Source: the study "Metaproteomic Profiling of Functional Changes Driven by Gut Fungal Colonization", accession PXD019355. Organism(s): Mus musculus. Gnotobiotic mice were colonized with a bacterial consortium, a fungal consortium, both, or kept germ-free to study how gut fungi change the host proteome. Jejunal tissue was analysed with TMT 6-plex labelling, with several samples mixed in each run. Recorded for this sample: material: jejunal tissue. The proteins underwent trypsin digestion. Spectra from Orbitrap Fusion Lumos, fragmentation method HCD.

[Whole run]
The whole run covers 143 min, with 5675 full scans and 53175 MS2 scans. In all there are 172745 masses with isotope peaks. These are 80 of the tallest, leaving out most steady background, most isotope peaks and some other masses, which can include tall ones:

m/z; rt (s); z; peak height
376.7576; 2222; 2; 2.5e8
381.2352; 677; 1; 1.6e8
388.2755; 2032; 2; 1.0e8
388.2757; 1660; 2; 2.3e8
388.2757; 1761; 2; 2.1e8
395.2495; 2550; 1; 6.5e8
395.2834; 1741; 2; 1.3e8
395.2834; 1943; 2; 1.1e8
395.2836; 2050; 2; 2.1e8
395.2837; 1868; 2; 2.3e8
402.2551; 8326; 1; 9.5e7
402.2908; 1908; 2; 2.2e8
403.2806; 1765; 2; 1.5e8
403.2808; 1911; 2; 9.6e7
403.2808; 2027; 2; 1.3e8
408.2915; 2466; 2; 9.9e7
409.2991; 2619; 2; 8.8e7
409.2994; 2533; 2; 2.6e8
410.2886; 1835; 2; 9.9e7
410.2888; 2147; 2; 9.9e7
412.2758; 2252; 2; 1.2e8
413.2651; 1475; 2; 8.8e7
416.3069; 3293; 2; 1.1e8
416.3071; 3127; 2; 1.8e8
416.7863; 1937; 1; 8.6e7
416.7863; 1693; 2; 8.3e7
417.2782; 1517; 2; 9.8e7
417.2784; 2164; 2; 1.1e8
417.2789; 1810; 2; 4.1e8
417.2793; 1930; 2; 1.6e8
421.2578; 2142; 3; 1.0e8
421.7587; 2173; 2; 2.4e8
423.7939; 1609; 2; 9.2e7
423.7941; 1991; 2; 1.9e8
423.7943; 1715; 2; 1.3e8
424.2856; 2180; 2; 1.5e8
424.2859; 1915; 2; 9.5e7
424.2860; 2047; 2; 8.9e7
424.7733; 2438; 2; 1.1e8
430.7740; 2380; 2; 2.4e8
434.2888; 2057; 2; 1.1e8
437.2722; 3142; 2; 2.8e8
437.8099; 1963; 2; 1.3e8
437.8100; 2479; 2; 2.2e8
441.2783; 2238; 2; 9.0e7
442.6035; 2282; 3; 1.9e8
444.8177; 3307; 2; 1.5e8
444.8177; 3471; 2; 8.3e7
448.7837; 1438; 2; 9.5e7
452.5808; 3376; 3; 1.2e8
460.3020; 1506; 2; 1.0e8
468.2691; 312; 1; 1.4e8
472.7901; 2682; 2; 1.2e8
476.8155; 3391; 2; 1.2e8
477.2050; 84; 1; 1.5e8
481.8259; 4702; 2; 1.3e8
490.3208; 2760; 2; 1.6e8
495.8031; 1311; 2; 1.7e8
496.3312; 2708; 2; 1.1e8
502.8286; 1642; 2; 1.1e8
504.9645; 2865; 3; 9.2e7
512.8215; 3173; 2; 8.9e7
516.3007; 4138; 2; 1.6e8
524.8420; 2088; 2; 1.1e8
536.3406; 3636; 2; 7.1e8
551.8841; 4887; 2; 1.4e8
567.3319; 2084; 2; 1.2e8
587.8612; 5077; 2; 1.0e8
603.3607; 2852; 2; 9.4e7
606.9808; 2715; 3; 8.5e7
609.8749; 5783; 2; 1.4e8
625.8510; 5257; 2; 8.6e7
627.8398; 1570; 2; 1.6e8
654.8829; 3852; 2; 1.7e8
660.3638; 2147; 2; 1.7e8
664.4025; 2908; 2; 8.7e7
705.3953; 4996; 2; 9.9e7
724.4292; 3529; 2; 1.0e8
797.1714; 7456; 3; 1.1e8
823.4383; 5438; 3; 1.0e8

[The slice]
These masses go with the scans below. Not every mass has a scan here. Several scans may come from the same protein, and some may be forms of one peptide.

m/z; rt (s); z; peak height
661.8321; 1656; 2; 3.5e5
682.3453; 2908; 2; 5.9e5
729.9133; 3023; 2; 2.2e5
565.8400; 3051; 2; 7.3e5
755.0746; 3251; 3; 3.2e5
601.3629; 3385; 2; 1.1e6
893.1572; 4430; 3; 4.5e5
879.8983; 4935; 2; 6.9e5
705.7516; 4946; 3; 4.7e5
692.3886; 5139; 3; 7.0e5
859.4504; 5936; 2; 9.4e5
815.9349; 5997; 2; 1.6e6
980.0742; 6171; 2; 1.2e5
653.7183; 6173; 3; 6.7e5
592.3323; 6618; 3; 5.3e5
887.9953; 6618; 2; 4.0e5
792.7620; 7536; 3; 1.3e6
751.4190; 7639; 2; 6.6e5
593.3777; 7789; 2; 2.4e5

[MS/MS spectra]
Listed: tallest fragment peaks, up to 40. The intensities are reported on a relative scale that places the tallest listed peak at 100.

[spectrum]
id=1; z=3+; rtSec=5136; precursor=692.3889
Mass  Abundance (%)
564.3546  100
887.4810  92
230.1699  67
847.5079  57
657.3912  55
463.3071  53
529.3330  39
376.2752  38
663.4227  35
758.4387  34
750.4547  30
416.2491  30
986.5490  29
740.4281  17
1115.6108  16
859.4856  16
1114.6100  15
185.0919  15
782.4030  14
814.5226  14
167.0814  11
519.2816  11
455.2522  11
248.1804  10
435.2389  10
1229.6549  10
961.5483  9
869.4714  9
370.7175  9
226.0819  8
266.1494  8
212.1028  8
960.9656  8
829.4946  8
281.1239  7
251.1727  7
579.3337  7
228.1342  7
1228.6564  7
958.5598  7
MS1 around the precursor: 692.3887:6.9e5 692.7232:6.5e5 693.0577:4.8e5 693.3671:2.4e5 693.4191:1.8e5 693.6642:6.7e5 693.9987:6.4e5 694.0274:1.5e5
Rank 1: (+229.16)-WLQTEVQNPSVTSK(+229.16)
Assignment confidence: confident
Other possibilities: nothing close
Source protein: Bifunctional epoxide hydrolase 2 (Ephx2, P34914)
Assignments: 376.2752 y1 +K(+229.16) | 463.3071 y2 +S | 564.3546 y3 +T | 663.4227 y4 +V | 750.4547 y5 +S | 847.5079 y6 +P | 961.5483 y7 +N | 416.2491 b1 +(+229.16)-W | 529.3330 b2 +L | 657.3912 b3 +Q | 758.4387 b4 +T | 887.4810 b5 +E | 986.5490 b6 +V | 1114.6100 b7 +Q | 1228.6564 b8 +N | 829.4946 y6-H2O | 740.4281 b4-H2O | 869.4714 b5-H2O | 859.4856 a5 | 958.5598 a6 | 167.0814 internal PS-H2O | 185.0919 internal PS | 212.1028 internal NP | 228.1342 internal VQ | 230.1699 whole tag | 1115.6108 b7 M+1 | 1229.6549 b8 M+1

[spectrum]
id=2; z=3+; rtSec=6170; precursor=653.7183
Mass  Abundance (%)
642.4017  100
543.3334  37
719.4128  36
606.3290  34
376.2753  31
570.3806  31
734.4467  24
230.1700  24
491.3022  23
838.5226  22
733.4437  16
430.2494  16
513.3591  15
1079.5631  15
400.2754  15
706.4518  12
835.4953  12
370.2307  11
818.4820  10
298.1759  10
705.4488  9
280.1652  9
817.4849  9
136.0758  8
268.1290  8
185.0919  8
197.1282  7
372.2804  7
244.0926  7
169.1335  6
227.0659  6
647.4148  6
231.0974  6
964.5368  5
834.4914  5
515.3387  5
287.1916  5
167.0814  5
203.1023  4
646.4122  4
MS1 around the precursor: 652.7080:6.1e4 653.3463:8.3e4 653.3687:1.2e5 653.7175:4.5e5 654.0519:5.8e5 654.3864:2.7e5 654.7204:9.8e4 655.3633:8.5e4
Rank 1: (+229.16)-AEIVPVTTTVLDDK(+229.16)
Assignment confidence: confident
Other possibilities: nothing close
Source protein: 3-ketoacyl-CoA thiolase A, peroxisomal (Acaa1a, Q921H8)
Assignments: 376.2753 y1 +K(+229.16) | 491.3022 y2 +D | 606.3290 y3 +D | 719.4128 y4 +L | 818.4820 y5 +V | 430.2494 b2 +(+229.16)-AE | 543.3334 b3 +I | 642.4017 b4 +V | 838.5226 b6 +PV | 515.3387 a3 | 169.1335 internal VP-CO | 185.0919 internal TT-H2O | 197.1282 internal VP | 203.1023 internal TT | 280.1652 internal PVT-H2O | 298.1759 internal PVT | 230.1700 whole tag

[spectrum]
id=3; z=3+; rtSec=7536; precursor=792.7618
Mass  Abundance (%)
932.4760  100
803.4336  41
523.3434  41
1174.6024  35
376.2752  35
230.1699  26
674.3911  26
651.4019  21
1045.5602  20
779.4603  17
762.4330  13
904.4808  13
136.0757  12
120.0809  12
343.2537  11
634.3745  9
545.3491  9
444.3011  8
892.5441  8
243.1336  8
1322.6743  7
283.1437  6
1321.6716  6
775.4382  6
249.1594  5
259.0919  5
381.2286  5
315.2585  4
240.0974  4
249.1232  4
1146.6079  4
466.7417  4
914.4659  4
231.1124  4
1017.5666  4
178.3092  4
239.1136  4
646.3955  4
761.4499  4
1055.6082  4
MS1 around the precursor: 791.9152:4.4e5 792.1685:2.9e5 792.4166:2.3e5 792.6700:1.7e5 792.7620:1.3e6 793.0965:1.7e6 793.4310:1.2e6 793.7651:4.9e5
Rank 1: (+229.16)-ITTEEEIEFYIQQFK(+229.16)
Assignment confidence: confident
Other possibilities: nothing close
Source protein: Bifunctional epoxide hydrolase 2 (Ephx2, P34914)
Assignments: 376.2752 y1 +K(+229.16) | 523.3434 y2 +F | 651.4019 y3 +Q | 779.4603 y4 +Q | 892.5441 y5 +I | 1055.6082 y6 +Y | 343.2537 b1 +(+229.16)-I | 444.3011 b2 +T | 545.3491 b3 +T | 674.3911 b4 +E | 803.4336 b5 +E | 932.4760 b6 +E | 1045.5602 b7 +I | 1174.6024 b8 +E | 1321.6716 b9 +F | 634.3745 y3-NH3 | 761.4499 y4-H2O | 762.4330 y4-NH3 | 914.4659 b6-H2O | 315.2585 a1 | 646.3955 a4 | 775.4382 a5 | 904.4808 a6 | 1017.5666 a7 | 1146.6079 a8 | 243.1336 internal EI | 259.0919 internal EE | 120.0809 imm. F | 136.0757 imm. Y | 230.1699 whole tag | 1322.6743 b9 M+1

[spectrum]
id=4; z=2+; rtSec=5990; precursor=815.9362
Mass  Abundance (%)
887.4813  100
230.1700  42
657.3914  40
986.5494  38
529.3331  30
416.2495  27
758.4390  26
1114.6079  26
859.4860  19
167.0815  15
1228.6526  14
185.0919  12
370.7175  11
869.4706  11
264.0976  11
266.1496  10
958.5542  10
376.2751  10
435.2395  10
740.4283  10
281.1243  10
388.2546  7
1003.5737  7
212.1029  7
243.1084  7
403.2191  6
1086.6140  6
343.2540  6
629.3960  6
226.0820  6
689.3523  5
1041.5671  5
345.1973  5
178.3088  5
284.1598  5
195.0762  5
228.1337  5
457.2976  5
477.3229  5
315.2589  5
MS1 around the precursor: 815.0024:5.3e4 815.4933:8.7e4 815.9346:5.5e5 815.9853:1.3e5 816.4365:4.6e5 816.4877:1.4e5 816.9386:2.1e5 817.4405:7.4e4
Compared with scan 1, this peptide measures about 444.29 Da lighter. Recurring here: scan 1's b1, b2, b3, b4, b5, b6, b7 and b8. Shifted by that mass: scan 1's y6 to 403.2191 (y4 here).
Rank 1: (+229.16)-WLQTEVQNPSVT
Assignment confidence: confident
Other possibilities: nothing close
Source protein: Bifunctional epoxide hydrolase 2 (Ephx2, P34914)
Assignments: 403.2191 y4 | 416.2495 b1 +(+229.16)-W | 529.3331 b2 +L | 657.3914 b3 +Q | 758.4390 b4 +T | 887.4813 b5 +E | 986.5494 b6 +V | 1114.6079 b7 +Q | 1228.6526 b8 +N | 740.4283 b4-H2O | 869.4706 b5-H2O | 388.2546 a1 | 629.3960 a3 | 859.4860 a5 | 958.5542 a6 | 1086.6140 a7 | 167.0815 internal PS-H2O | 185.0919 internal PS | 212.1029 internal NP | 228.1337 internal VQ | 243.1084 internal QN | 266.1496 internal PSV-H2O | 284.1598 internal PSV | 230.1700 whole tag

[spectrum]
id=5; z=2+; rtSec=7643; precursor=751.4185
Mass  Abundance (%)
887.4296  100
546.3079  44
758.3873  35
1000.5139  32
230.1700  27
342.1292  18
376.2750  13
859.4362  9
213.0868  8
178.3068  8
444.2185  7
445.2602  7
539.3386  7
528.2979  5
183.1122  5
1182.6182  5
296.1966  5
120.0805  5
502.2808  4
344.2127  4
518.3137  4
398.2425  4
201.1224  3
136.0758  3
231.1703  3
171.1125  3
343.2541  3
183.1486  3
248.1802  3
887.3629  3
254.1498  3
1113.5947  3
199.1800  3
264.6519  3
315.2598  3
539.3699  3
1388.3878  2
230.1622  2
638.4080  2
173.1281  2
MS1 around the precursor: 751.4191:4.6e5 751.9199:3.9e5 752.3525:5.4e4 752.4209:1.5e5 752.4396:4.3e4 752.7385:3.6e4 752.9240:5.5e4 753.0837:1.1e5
Rank 1: (+229.16)-NTTPDELLSAVL
Assignment confidence: confident
Other possibilities: nothing close
Source protein: 3-ketoacyl-CoA thiolase A, peroxisomal (Acaa1a, Q921H8)
Assignments: 231.1703 y2 +VL | 344.2127 b1 +(+229.16)-N | 445.2602 b2 +T | 546.3079 b3 +T | 758.3873 b5 +PD | 887.4296 b6 +E | 1000.5139 b7 +L | 1113.5947 b8 +L | 528.2979 b3-H2O | 1182.6182 b9-H2O | 518.3137 a3 | 859.4362 a6 | 171.1125 internal AV | 173.1281 internal LS-CO | 183.1122 internal LS-H2O | 201.1224 internal LS | 213.0868 internal PD | 342.1292 internal PDE | 230.1700 whole tag

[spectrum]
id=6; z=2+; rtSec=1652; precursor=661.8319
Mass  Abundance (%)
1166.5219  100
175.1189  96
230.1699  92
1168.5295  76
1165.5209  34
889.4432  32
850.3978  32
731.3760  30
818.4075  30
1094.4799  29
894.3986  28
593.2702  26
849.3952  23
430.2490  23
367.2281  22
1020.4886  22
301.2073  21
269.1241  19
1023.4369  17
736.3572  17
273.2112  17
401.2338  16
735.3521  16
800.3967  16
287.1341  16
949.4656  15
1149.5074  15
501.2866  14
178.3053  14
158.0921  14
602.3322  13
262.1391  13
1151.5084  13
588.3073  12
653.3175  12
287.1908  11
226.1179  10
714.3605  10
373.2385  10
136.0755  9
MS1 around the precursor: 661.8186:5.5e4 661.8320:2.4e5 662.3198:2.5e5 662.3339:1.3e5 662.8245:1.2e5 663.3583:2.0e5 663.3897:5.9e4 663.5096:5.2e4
Rank 1: (+229.16)-GMTSENVAER
Assignment confidence: leaning
Other possibilities: nothing close
Source protein: 3-ketoacyl-CoA thiolase A, peroxisomal (Acaa1a, Q921H8), if the peptide is right
Assignments: 175.1189 y1 +R | 588.3073 y5 | 287.1908 b1 +(+229.16)-G | 735.3521 b5 | 849.3952 b6 +N | 158.0921 y1-NH3 | 287.1341 y2-NH3 | 653.3175 precursor-NH3 2+ | 230.1699 whole tag

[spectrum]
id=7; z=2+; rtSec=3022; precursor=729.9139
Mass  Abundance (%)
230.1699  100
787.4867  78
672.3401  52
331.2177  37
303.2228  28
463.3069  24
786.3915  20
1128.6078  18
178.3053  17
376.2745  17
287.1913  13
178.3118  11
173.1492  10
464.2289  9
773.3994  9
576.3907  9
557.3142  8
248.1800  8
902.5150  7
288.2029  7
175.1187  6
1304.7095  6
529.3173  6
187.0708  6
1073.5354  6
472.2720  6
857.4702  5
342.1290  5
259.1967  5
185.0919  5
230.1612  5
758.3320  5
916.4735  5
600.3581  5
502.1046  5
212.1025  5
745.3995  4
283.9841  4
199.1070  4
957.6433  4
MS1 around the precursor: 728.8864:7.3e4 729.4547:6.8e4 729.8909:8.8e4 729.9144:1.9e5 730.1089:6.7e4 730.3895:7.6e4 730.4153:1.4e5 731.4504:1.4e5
Rank 1: (+229.16)-TPEDPNLSK(+229.16)
Assignment confidence: confident
Other possibilities: nothing close
Source protein: Bifunctional epoxide hydrolase 2 (Ephx2, P34914)
Assignments: 376.2745 y1 +K(+229.16) | 463.3069 y2 +S | 576.3907 y3 +L | 787.4867 y5 +PN | 902.5150 y6 +D | 1128.6078 y8 +PE | 331.2177 b1 +(+229.16)-T | 557.3142 b3 +PE | 672.3401 b4 +D | 303.2228 a1 | 529.3173 a3 | 212.1025 internal PN | 342.1290 internal PED | 230.1699 whole tag

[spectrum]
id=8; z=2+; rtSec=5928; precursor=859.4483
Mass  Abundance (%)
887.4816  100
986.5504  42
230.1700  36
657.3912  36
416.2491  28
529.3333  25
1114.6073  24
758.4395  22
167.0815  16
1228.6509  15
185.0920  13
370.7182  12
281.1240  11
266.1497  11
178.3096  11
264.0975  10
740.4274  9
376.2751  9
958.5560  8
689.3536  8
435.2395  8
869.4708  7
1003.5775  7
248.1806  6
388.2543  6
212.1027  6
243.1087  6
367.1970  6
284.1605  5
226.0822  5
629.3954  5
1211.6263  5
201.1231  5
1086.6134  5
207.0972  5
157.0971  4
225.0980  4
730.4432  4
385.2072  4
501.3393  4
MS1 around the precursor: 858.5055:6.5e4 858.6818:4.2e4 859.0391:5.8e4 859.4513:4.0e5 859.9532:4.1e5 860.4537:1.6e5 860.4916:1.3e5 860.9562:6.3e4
Compared with scan 4, this peptide measures about 87.02 Da heavier. Recurring here: scan 4's b1, b2, b3, b4, b5, b6, b7 and b8.
Rank 1: (+229.16)-WLQTEVQNPSVTS
Assignment confidence: confident
Other possibilities: nothing close
Source protein: Bifunctional epoxide hydrolase 2 (Ephx2, P34914)
Assignments: 207.0972 y2 +TS | 416.2491 b1 +(+229.16)-W | 529.3333 b2 +L | 657.3912 b3 +Q | 758.4395 b4 +T | 887.4816 b5 +E | 986.5504 b6 +V | 1114.6073 b7 +Q | 1228.6509 b8 +N | 740.4274 b4-H2O | 869.4708 b5-H2O | 1211.6263 b8-NH3 | 388.2543 a1 | 501.3393 a2 | 629.3954 a3 | 730.4432 a4 | 958.5560 a6 | 1086.6134 a7 | 157.0971 internal PS-CO | 167.0815 internal PS-H2O | 185.0920 internal PS | 201.1231 internal VT | 212.1027 internal NP | 243.1087 internal QN | 266.1497 internal PSV-H2O | 284.1605 internal PSV | 385.2072 internal PSVT | 230.1700 whole tag

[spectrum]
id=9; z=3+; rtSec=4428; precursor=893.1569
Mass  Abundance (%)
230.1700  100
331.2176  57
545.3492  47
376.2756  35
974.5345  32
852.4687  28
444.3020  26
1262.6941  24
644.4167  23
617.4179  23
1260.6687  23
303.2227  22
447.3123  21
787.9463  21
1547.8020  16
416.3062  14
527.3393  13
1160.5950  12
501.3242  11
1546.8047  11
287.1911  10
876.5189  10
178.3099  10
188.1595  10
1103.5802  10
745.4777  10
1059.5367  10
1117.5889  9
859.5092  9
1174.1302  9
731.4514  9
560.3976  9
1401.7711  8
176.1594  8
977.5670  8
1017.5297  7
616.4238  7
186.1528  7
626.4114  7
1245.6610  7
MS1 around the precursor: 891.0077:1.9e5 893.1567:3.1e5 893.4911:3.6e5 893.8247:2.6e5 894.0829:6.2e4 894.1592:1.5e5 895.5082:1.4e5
Rank 1: (+229.16)-TITVSQDEGVRPSTTMQGLAK(+229.16)
Assignment confidence: confident
Other possibilities: nothing close
Source protein: 3-ketoacyl-CoA thiolase A, peroxisomal (Acaa1a, Q921H8) (or a close relative)
Assignments: 376.2756 y1 +K(+229.16) | 447.3123 y2 +A | 560.3976 y3 +L | 617.4179 y4 +G | 745.4777 y5 +Q | 876.5189 y6 +M | 977.5670 y7 +T | 1262.6941 y10 +PST | 787.9463 y13 2+ +GVR | 852.4687 y14 2+ +E | 1017.5297 y17 2+ +SQD | 1117.5889 y19 2+ +TV | 1174.1302 y20 2+ +I | 331.2176 b1 +(+229.16)-T | 444.3020 b2 +I | 545.3492 b3 +T | 644.4167 b4 +V | 731.4514 b5 +S | 859.5092 b6 +Q | 974.5345 b7 +D | 1103.5802 b8 +E | 1160.5950 b9 +G | 1059.5367 b18 2+ | 1245.6610 y10-NH3 | 1401.7711 y11-NH3 | 527.3393 b3-H2O | 626.4114 b4-H2O | 303.2227 a1 | 416.3062 a2 | 616.4238 a4 | 230.1700 whole tag

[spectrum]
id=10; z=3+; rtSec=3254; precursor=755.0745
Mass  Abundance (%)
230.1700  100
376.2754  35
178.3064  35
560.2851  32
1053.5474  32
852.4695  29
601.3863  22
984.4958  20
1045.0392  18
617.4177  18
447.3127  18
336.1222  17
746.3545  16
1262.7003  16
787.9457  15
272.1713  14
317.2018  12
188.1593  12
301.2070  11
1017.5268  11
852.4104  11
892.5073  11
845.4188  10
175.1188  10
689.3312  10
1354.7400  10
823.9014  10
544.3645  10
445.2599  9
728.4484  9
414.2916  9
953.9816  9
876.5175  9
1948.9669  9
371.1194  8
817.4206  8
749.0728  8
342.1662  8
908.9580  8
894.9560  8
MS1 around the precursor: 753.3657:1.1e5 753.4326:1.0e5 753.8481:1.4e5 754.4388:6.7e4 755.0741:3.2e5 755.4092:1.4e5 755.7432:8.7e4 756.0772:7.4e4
Against scan 9, this peptide measures about 414.25 Da lighter. The peaks in common include that scan's y1, y2, y4, y6, y10, y13 2+ and y14 2+. Moved by the same mass: that scan's b5 to 317.2018 (b1 here), b6 to 445.2599 (b2 here), b7 to 560.2851 (b3 here), b8 to 689.3312 (b4 here), b9 to 746.3545 (b5 here).
Rank 1: (+229.16)-SQDEGVRPSTTMQGLAK(+229.16)
Assignment confidence: confident
Other possibilities: nothing close
Source protein: 3-ketoacyl-CoA thiolase A, peroxisomal (Acaa1a, Q921H8) (or a close relative)
Assignments: 376.2754 y1 +K(+229.16) | 447.3127 y2 +A | 617.4177 y4 +GL | 876.5175 y6 +MQ | 1262.7003 y10 | 787.9457 y13 2+ +GVR | 852.4695 y14 2+ +E | 317.2018 b1 +(+229.16)-S | 445.2599 b2 +Q | 560.2851 b3 +D | 689.3312 b4 +E | 746.3545 b5 +G | 845.4188 b6 +V | 823.9014 b13 2+ | 852.4104 b14 2+ +G | 908.9580 b15 2+ +L | 728.4484 y5-NH3 | 984.4958 b7-NH3 | 817.4206 a6 | 749.0728 precursor-H2O 3+ | 230.1700 whole tag

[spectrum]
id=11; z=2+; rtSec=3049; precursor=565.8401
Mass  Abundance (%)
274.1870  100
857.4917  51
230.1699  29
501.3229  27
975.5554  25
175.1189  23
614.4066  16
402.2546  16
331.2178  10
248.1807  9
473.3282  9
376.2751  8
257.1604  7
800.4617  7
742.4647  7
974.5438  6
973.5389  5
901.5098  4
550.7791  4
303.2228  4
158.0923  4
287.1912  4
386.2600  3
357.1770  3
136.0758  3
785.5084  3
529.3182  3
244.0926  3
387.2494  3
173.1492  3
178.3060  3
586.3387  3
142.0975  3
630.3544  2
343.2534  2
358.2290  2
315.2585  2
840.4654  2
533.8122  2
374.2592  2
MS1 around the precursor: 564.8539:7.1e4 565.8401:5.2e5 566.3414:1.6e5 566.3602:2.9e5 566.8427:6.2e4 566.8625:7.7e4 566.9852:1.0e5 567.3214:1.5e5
Rank 1: (+229.16)-TAVLQDVR
Assignment confidence: confident
Other possibilities: nothing close
Source protein: 3-ketoacyl-CoA thiolase A, peroxisomal (Acaa1a, Q921H8)
Assignments: 175.1189 y1 +R | 274.1870 y2 +V | 630.3544 y5 +LQD | 800.4617 y7 +AV | 331.2178 b1 +(+229.16)-T | 402.2546 b2 +A | 501.3229 b3 +V | 614.4066 b4 +L | 742.4647 b5 +Q | 857.4917 b6 +D | 158.0923 y1-NH3 | 257.1604 y2-NH3 | 840.4654 b6-NH3 | 303.2228 a1 | 374.2592 a2 | 473.3282 a3 | 244.0926 internal QD | 357.1770 internal LQD | 230.1699 whole tag

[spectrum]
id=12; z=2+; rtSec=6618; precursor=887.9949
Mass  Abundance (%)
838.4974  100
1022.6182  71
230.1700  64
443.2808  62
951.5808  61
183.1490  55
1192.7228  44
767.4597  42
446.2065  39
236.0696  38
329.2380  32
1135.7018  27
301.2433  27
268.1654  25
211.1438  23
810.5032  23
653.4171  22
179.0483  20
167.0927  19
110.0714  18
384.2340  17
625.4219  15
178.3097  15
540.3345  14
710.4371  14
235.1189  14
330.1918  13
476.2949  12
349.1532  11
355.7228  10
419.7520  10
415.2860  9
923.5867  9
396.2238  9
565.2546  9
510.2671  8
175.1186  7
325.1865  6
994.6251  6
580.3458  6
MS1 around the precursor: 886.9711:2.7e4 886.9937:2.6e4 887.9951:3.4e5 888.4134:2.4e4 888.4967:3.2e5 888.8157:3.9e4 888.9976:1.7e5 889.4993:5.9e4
Rank 1: (+229.16)-VNPLGGAIALGHPLGC(+57.02)
Assignment confidence: confident
Other possibilities: nothing close
Source protein: 3-ketoacyl-CoA thiolase A, peroxisomal (Acaa1a, Q921H8) (or a close relative)
Assignments: 179.0483 y1 +C(+57.02) | 236.0696 y2 +G | 349.1532 y3 +L | 446.2065 y4 +P | 329.2380 b1 +(+229.16)-V | 443.2808 b2 +N | 540.3345 b3 +P | 653.4171 b4 +L | 710.4371 b5 +G | 767.4597 b6 +G | 838.4974 b7 +A | 951.5808 b8 +I | 1022.6182 b9 +A | 1135.7018 b10 +L | 1192.7228 b11 +G | 301.2433 a1 | 415.2860 a2 | 625.4219 a4 | 810.5032 a7 | 923.5867 a8 | 994.6251 a9 | 183.1490 internal PL-CO | 211.1438 internal PL | 235.1189 internal HP | 268.1654 internal PLG | 325.1865 internal NPL | 396.2238 internal PLGGA | 110.0714 imm. H | 230.1700 whole tag

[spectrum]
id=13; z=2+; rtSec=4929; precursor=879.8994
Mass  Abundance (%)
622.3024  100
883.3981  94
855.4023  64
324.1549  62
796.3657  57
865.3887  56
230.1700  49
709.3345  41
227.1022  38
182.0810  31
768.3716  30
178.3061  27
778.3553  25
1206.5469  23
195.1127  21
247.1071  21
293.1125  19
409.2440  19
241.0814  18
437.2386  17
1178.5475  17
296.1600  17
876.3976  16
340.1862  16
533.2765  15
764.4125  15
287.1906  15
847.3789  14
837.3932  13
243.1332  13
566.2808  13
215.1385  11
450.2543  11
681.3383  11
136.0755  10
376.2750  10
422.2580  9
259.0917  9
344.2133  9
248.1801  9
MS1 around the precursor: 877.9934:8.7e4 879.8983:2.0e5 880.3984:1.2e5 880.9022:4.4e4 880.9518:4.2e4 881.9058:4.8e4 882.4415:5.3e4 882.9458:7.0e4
Rank 1: (+229.16)-GYGDSSSPPEIEEY
Assignment confidence: confident
Other possibilities: nothing close
Source protein: Bifunctional epoxide hydrolase 2 (Ephx2, P34914)
Assignments: 182.0810 y1 +Y | 876.3976 y7 | 287.1906 b1 +(+229.16)-G | 450.2543 b2 +Y | 622.3024 b4 +GD | 709.3345 b5 +S | 796.3657 b6 +S | 883.3981 b7 +S | 1206.5469 b10 +PPE | 293.1125 y2-H2O | 778.3553 b6-H2O | 865.3887 b7-H2O | 422.2580 a2 | 681.3383 a5 | 768.3716 a6 | 855.4023 a7 | 1178.5475 a10 | 195.1127 internal PP | 215.1385 internal EI-CO | 227.1022 internal PE | 241.0814 internal EE-H2O | 243.1332 internal EI | 259.0917 internal EE | 324.1549 internal PPE | 340.1862 internal PEI | 437.2386 internal PPEI | 566.2808 internal PPEIE | 136.0755 imm. Y | 230.1700 whole tag

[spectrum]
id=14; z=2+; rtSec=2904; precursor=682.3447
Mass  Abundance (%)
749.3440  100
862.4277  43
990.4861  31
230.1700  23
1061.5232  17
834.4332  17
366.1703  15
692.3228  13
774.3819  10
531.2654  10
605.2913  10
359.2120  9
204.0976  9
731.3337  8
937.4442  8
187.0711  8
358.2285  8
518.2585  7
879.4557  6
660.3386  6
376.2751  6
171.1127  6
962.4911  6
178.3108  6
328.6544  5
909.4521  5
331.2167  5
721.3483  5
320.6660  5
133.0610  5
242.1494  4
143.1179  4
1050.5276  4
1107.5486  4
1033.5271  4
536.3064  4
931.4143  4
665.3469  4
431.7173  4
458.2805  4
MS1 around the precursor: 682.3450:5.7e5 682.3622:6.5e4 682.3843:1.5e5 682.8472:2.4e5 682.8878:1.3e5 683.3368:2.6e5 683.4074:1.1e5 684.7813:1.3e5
Rank 1: (+229.16)-QC(+57.02)SSGLQAVAN
Assignment confidence: confident
Other possibilities: nothing close
Source protein: 3-ketoacyl-CoA thiolase A, peroxisomal (Acaa1a, Q921H8) (or a close relative)
Assignments: 133.0610 y1 +N | 204.0976 y2 +A | 358.2285 b1 +(+229.16)-Q | 518.2585 b2 +C(+57.02) | 605.2913 b3 +S | 692.3228 b4 +S | 749.3440 b5 +G | 862.4277 b6 +L | 990.4861 b7 +Q | 1061.5232 b8 +A | 187.0711 y2-NH3 | 731.3337 b5-H2O | 721.3483 a5 | 834.4332 a6 | 962.4911 a7 | 1033.5271 a8 | 143.1179 internal GL-CO | 171.1127 internal GL | 242.1494 internal LQ | 230.1700 whole tag

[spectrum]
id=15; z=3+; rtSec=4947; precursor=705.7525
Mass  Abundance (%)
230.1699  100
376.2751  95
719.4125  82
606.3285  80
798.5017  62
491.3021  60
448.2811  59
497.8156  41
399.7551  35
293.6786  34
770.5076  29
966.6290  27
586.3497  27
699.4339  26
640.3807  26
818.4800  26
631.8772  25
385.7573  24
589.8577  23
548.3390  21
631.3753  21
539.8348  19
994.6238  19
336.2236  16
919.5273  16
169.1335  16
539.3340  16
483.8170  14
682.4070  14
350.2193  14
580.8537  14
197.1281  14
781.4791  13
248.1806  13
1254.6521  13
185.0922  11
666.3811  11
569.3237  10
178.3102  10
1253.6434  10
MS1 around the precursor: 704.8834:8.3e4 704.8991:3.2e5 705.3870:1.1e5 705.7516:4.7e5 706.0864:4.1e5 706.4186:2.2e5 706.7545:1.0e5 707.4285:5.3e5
Compared with scan 2, this peptide measures about 156.10 Da heavier. Shared peaks include that scan's y1, y2, y3, y4 and y5. Moved by the same mass: that scan's b2 to 586.3497 (b3 here), b3 to 699.4339 (b4 here), b4 to 798.5017 (b5 here), b6 to 994.6238 (b7 here).
Rank 1: (+229.16)-RAEIVPVTTTVLDDK(+229.16)
Assignment confidence: confident
Other possibilities: nothing close
Source protein: 3-ketoacyl-CoA thiolase A, peroxisomal (Acaa1a, Q921H8)
Assignments: 376.2751 y1 +K(+229.16) | 491.3021 y2 +D | 606.3285 y3 +D | 719.4125 y4 +L | 818.4800 y5 +V | 919.5273 y6 +T | 586.3497 b3 +(+229.16)-RAE | 293.6786 b3 2+ | 699.4339 b4 +I | 350.2193 b4 2+ | 798.5017 b5 +V | 399.7551 b5 2+ | 448.2811 b6 2+ +P | 994.6238 b7 +V | 497.8156 b7 2+ | 548.3390 b8 2+ +T | 569.3237 b3-NH3 | 682.4070 b4-NH3 | 781.4791 b5-NH3 | 539.3340 b8-H2O 2+ | 589.8577 b9-H2O 2+ | 640.3807 b10-H2O 2+ | 770.5076 a5 | 966.6290 a7 | 169.1335 internal VP-CO | 197.1281 internal VP | 230.1699 whole tag | 539.8348 b8-H2O 2+ M+1

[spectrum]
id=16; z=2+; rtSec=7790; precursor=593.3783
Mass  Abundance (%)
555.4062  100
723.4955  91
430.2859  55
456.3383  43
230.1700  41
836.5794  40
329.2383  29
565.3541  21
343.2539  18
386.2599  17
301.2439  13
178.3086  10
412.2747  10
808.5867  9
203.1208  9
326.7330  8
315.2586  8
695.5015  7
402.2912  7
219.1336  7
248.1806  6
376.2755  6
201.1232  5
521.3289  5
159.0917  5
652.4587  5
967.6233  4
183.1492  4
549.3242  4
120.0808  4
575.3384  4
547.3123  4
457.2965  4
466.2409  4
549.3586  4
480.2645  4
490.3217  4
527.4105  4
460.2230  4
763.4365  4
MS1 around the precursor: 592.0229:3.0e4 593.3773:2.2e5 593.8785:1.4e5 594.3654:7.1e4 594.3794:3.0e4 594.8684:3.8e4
Rank 1: (+229.16)-ILVPALMVT
Assignment confidence: confident
Other possibilities: nothing close
Source protein: Bifunctional epoxide hydrolase 2 (Ephx2, P34914)
Assignments: 219.1336 y2 +VT | 343.2539 b1 +(+229.16)-I | 456.3383 b2 +L | 555.4062 b3 +V | 652.4587 b4 +P | 723.4955 b5 +A | 836.5794 b6 +L | 967.6233 b7 +M | 201.1232 y2-H2O | 315.2586 a1 | 527.4105 a3 | 695.5015 a5 | 808.5867 a6 | 230.1700 whole tag

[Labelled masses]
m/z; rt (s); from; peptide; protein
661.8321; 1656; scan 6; (+229.16)-GMTSENVAER (uncertain); Acaa1a, if the peptide is right
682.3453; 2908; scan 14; (+229.16)-QC(+57.02)SSGLQAVAN; Acaa1a (or a close relative)
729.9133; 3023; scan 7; (+229.16)-TPEDPNLSK(+229.16); Ephx2
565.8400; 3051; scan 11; (+229.16)-TAVLQDVR; Acaa1a
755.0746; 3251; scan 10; (+229.16)-SQDEGVRPSTTMQGLAK(+229.16); Acaa1a (or a close relative)
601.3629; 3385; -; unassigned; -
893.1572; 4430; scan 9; (+229.16)-TITVSQDEGVRPSTTMQGLAK(+229.16); Acaa1a (or a close relative)
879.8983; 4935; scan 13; (+229.16)-GYGDSSSPPEIEEY; Ephx2
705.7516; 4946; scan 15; (+229.16)-RAEIVPVTTTVLDDK(+229.16); Acaa1a
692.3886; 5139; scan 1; (+229.16)-WLQTEVQNPSVTSK(+229.16); Ephx2
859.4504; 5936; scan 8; (+229.16)-WLQTEVQNPSVTS; Ephx2
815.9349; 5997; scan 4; (+229.16)-WLQTEVQNPSVT; Ephx2
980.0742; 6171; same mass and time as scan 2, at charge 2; (+229.16)-AEIVPVTTTVLDDK(+229.16); Acaa1a
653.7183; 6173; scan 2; (+229.16)-AEIVPVTTTVLDDK(+229.16); Acaa1a
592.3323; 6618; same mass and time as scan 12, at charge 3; (+229.16)-VNPLGGAIALGHPLGC(+57.02); Acaa1a (or a close relative)
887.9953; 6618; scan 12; (+229.16)-VNPLGGAIALGHPLGC(+57.02); Acaa1a (or a close relative)
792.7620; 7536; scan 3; (+229.16)-ITTEEEIEFYIQQFK(+229.16); Ephx2
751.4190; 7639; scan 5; (+229.16)-NTTPDELLSAVL; Acaa1a
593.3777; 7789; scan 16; (+229.16)-ILVPALMVT; Ephx2

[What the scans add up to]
- Scans 1, 3, 4, 7, 8, 13 and 16: 7 peptides of Bifunctional epoxide hydrolase 2 (Ephx2, P34914). These scans cover residues 293-306, 431-454, 483-491 and 540-553 of its 554 residues.
- Scans 2, 5, 9, 10, 11, 12, 14 and 15: 8 peptides of 3-ketoacyl-CoA thiolase A, peroxisomal (Acaa1a, Q921H8). These scans cover residues 58-77, 122-132, 220-234, 239-259 and 366-381 of its 424 residues. 4 of the peptides could also come from a close relative. Scan 6 may belong here too.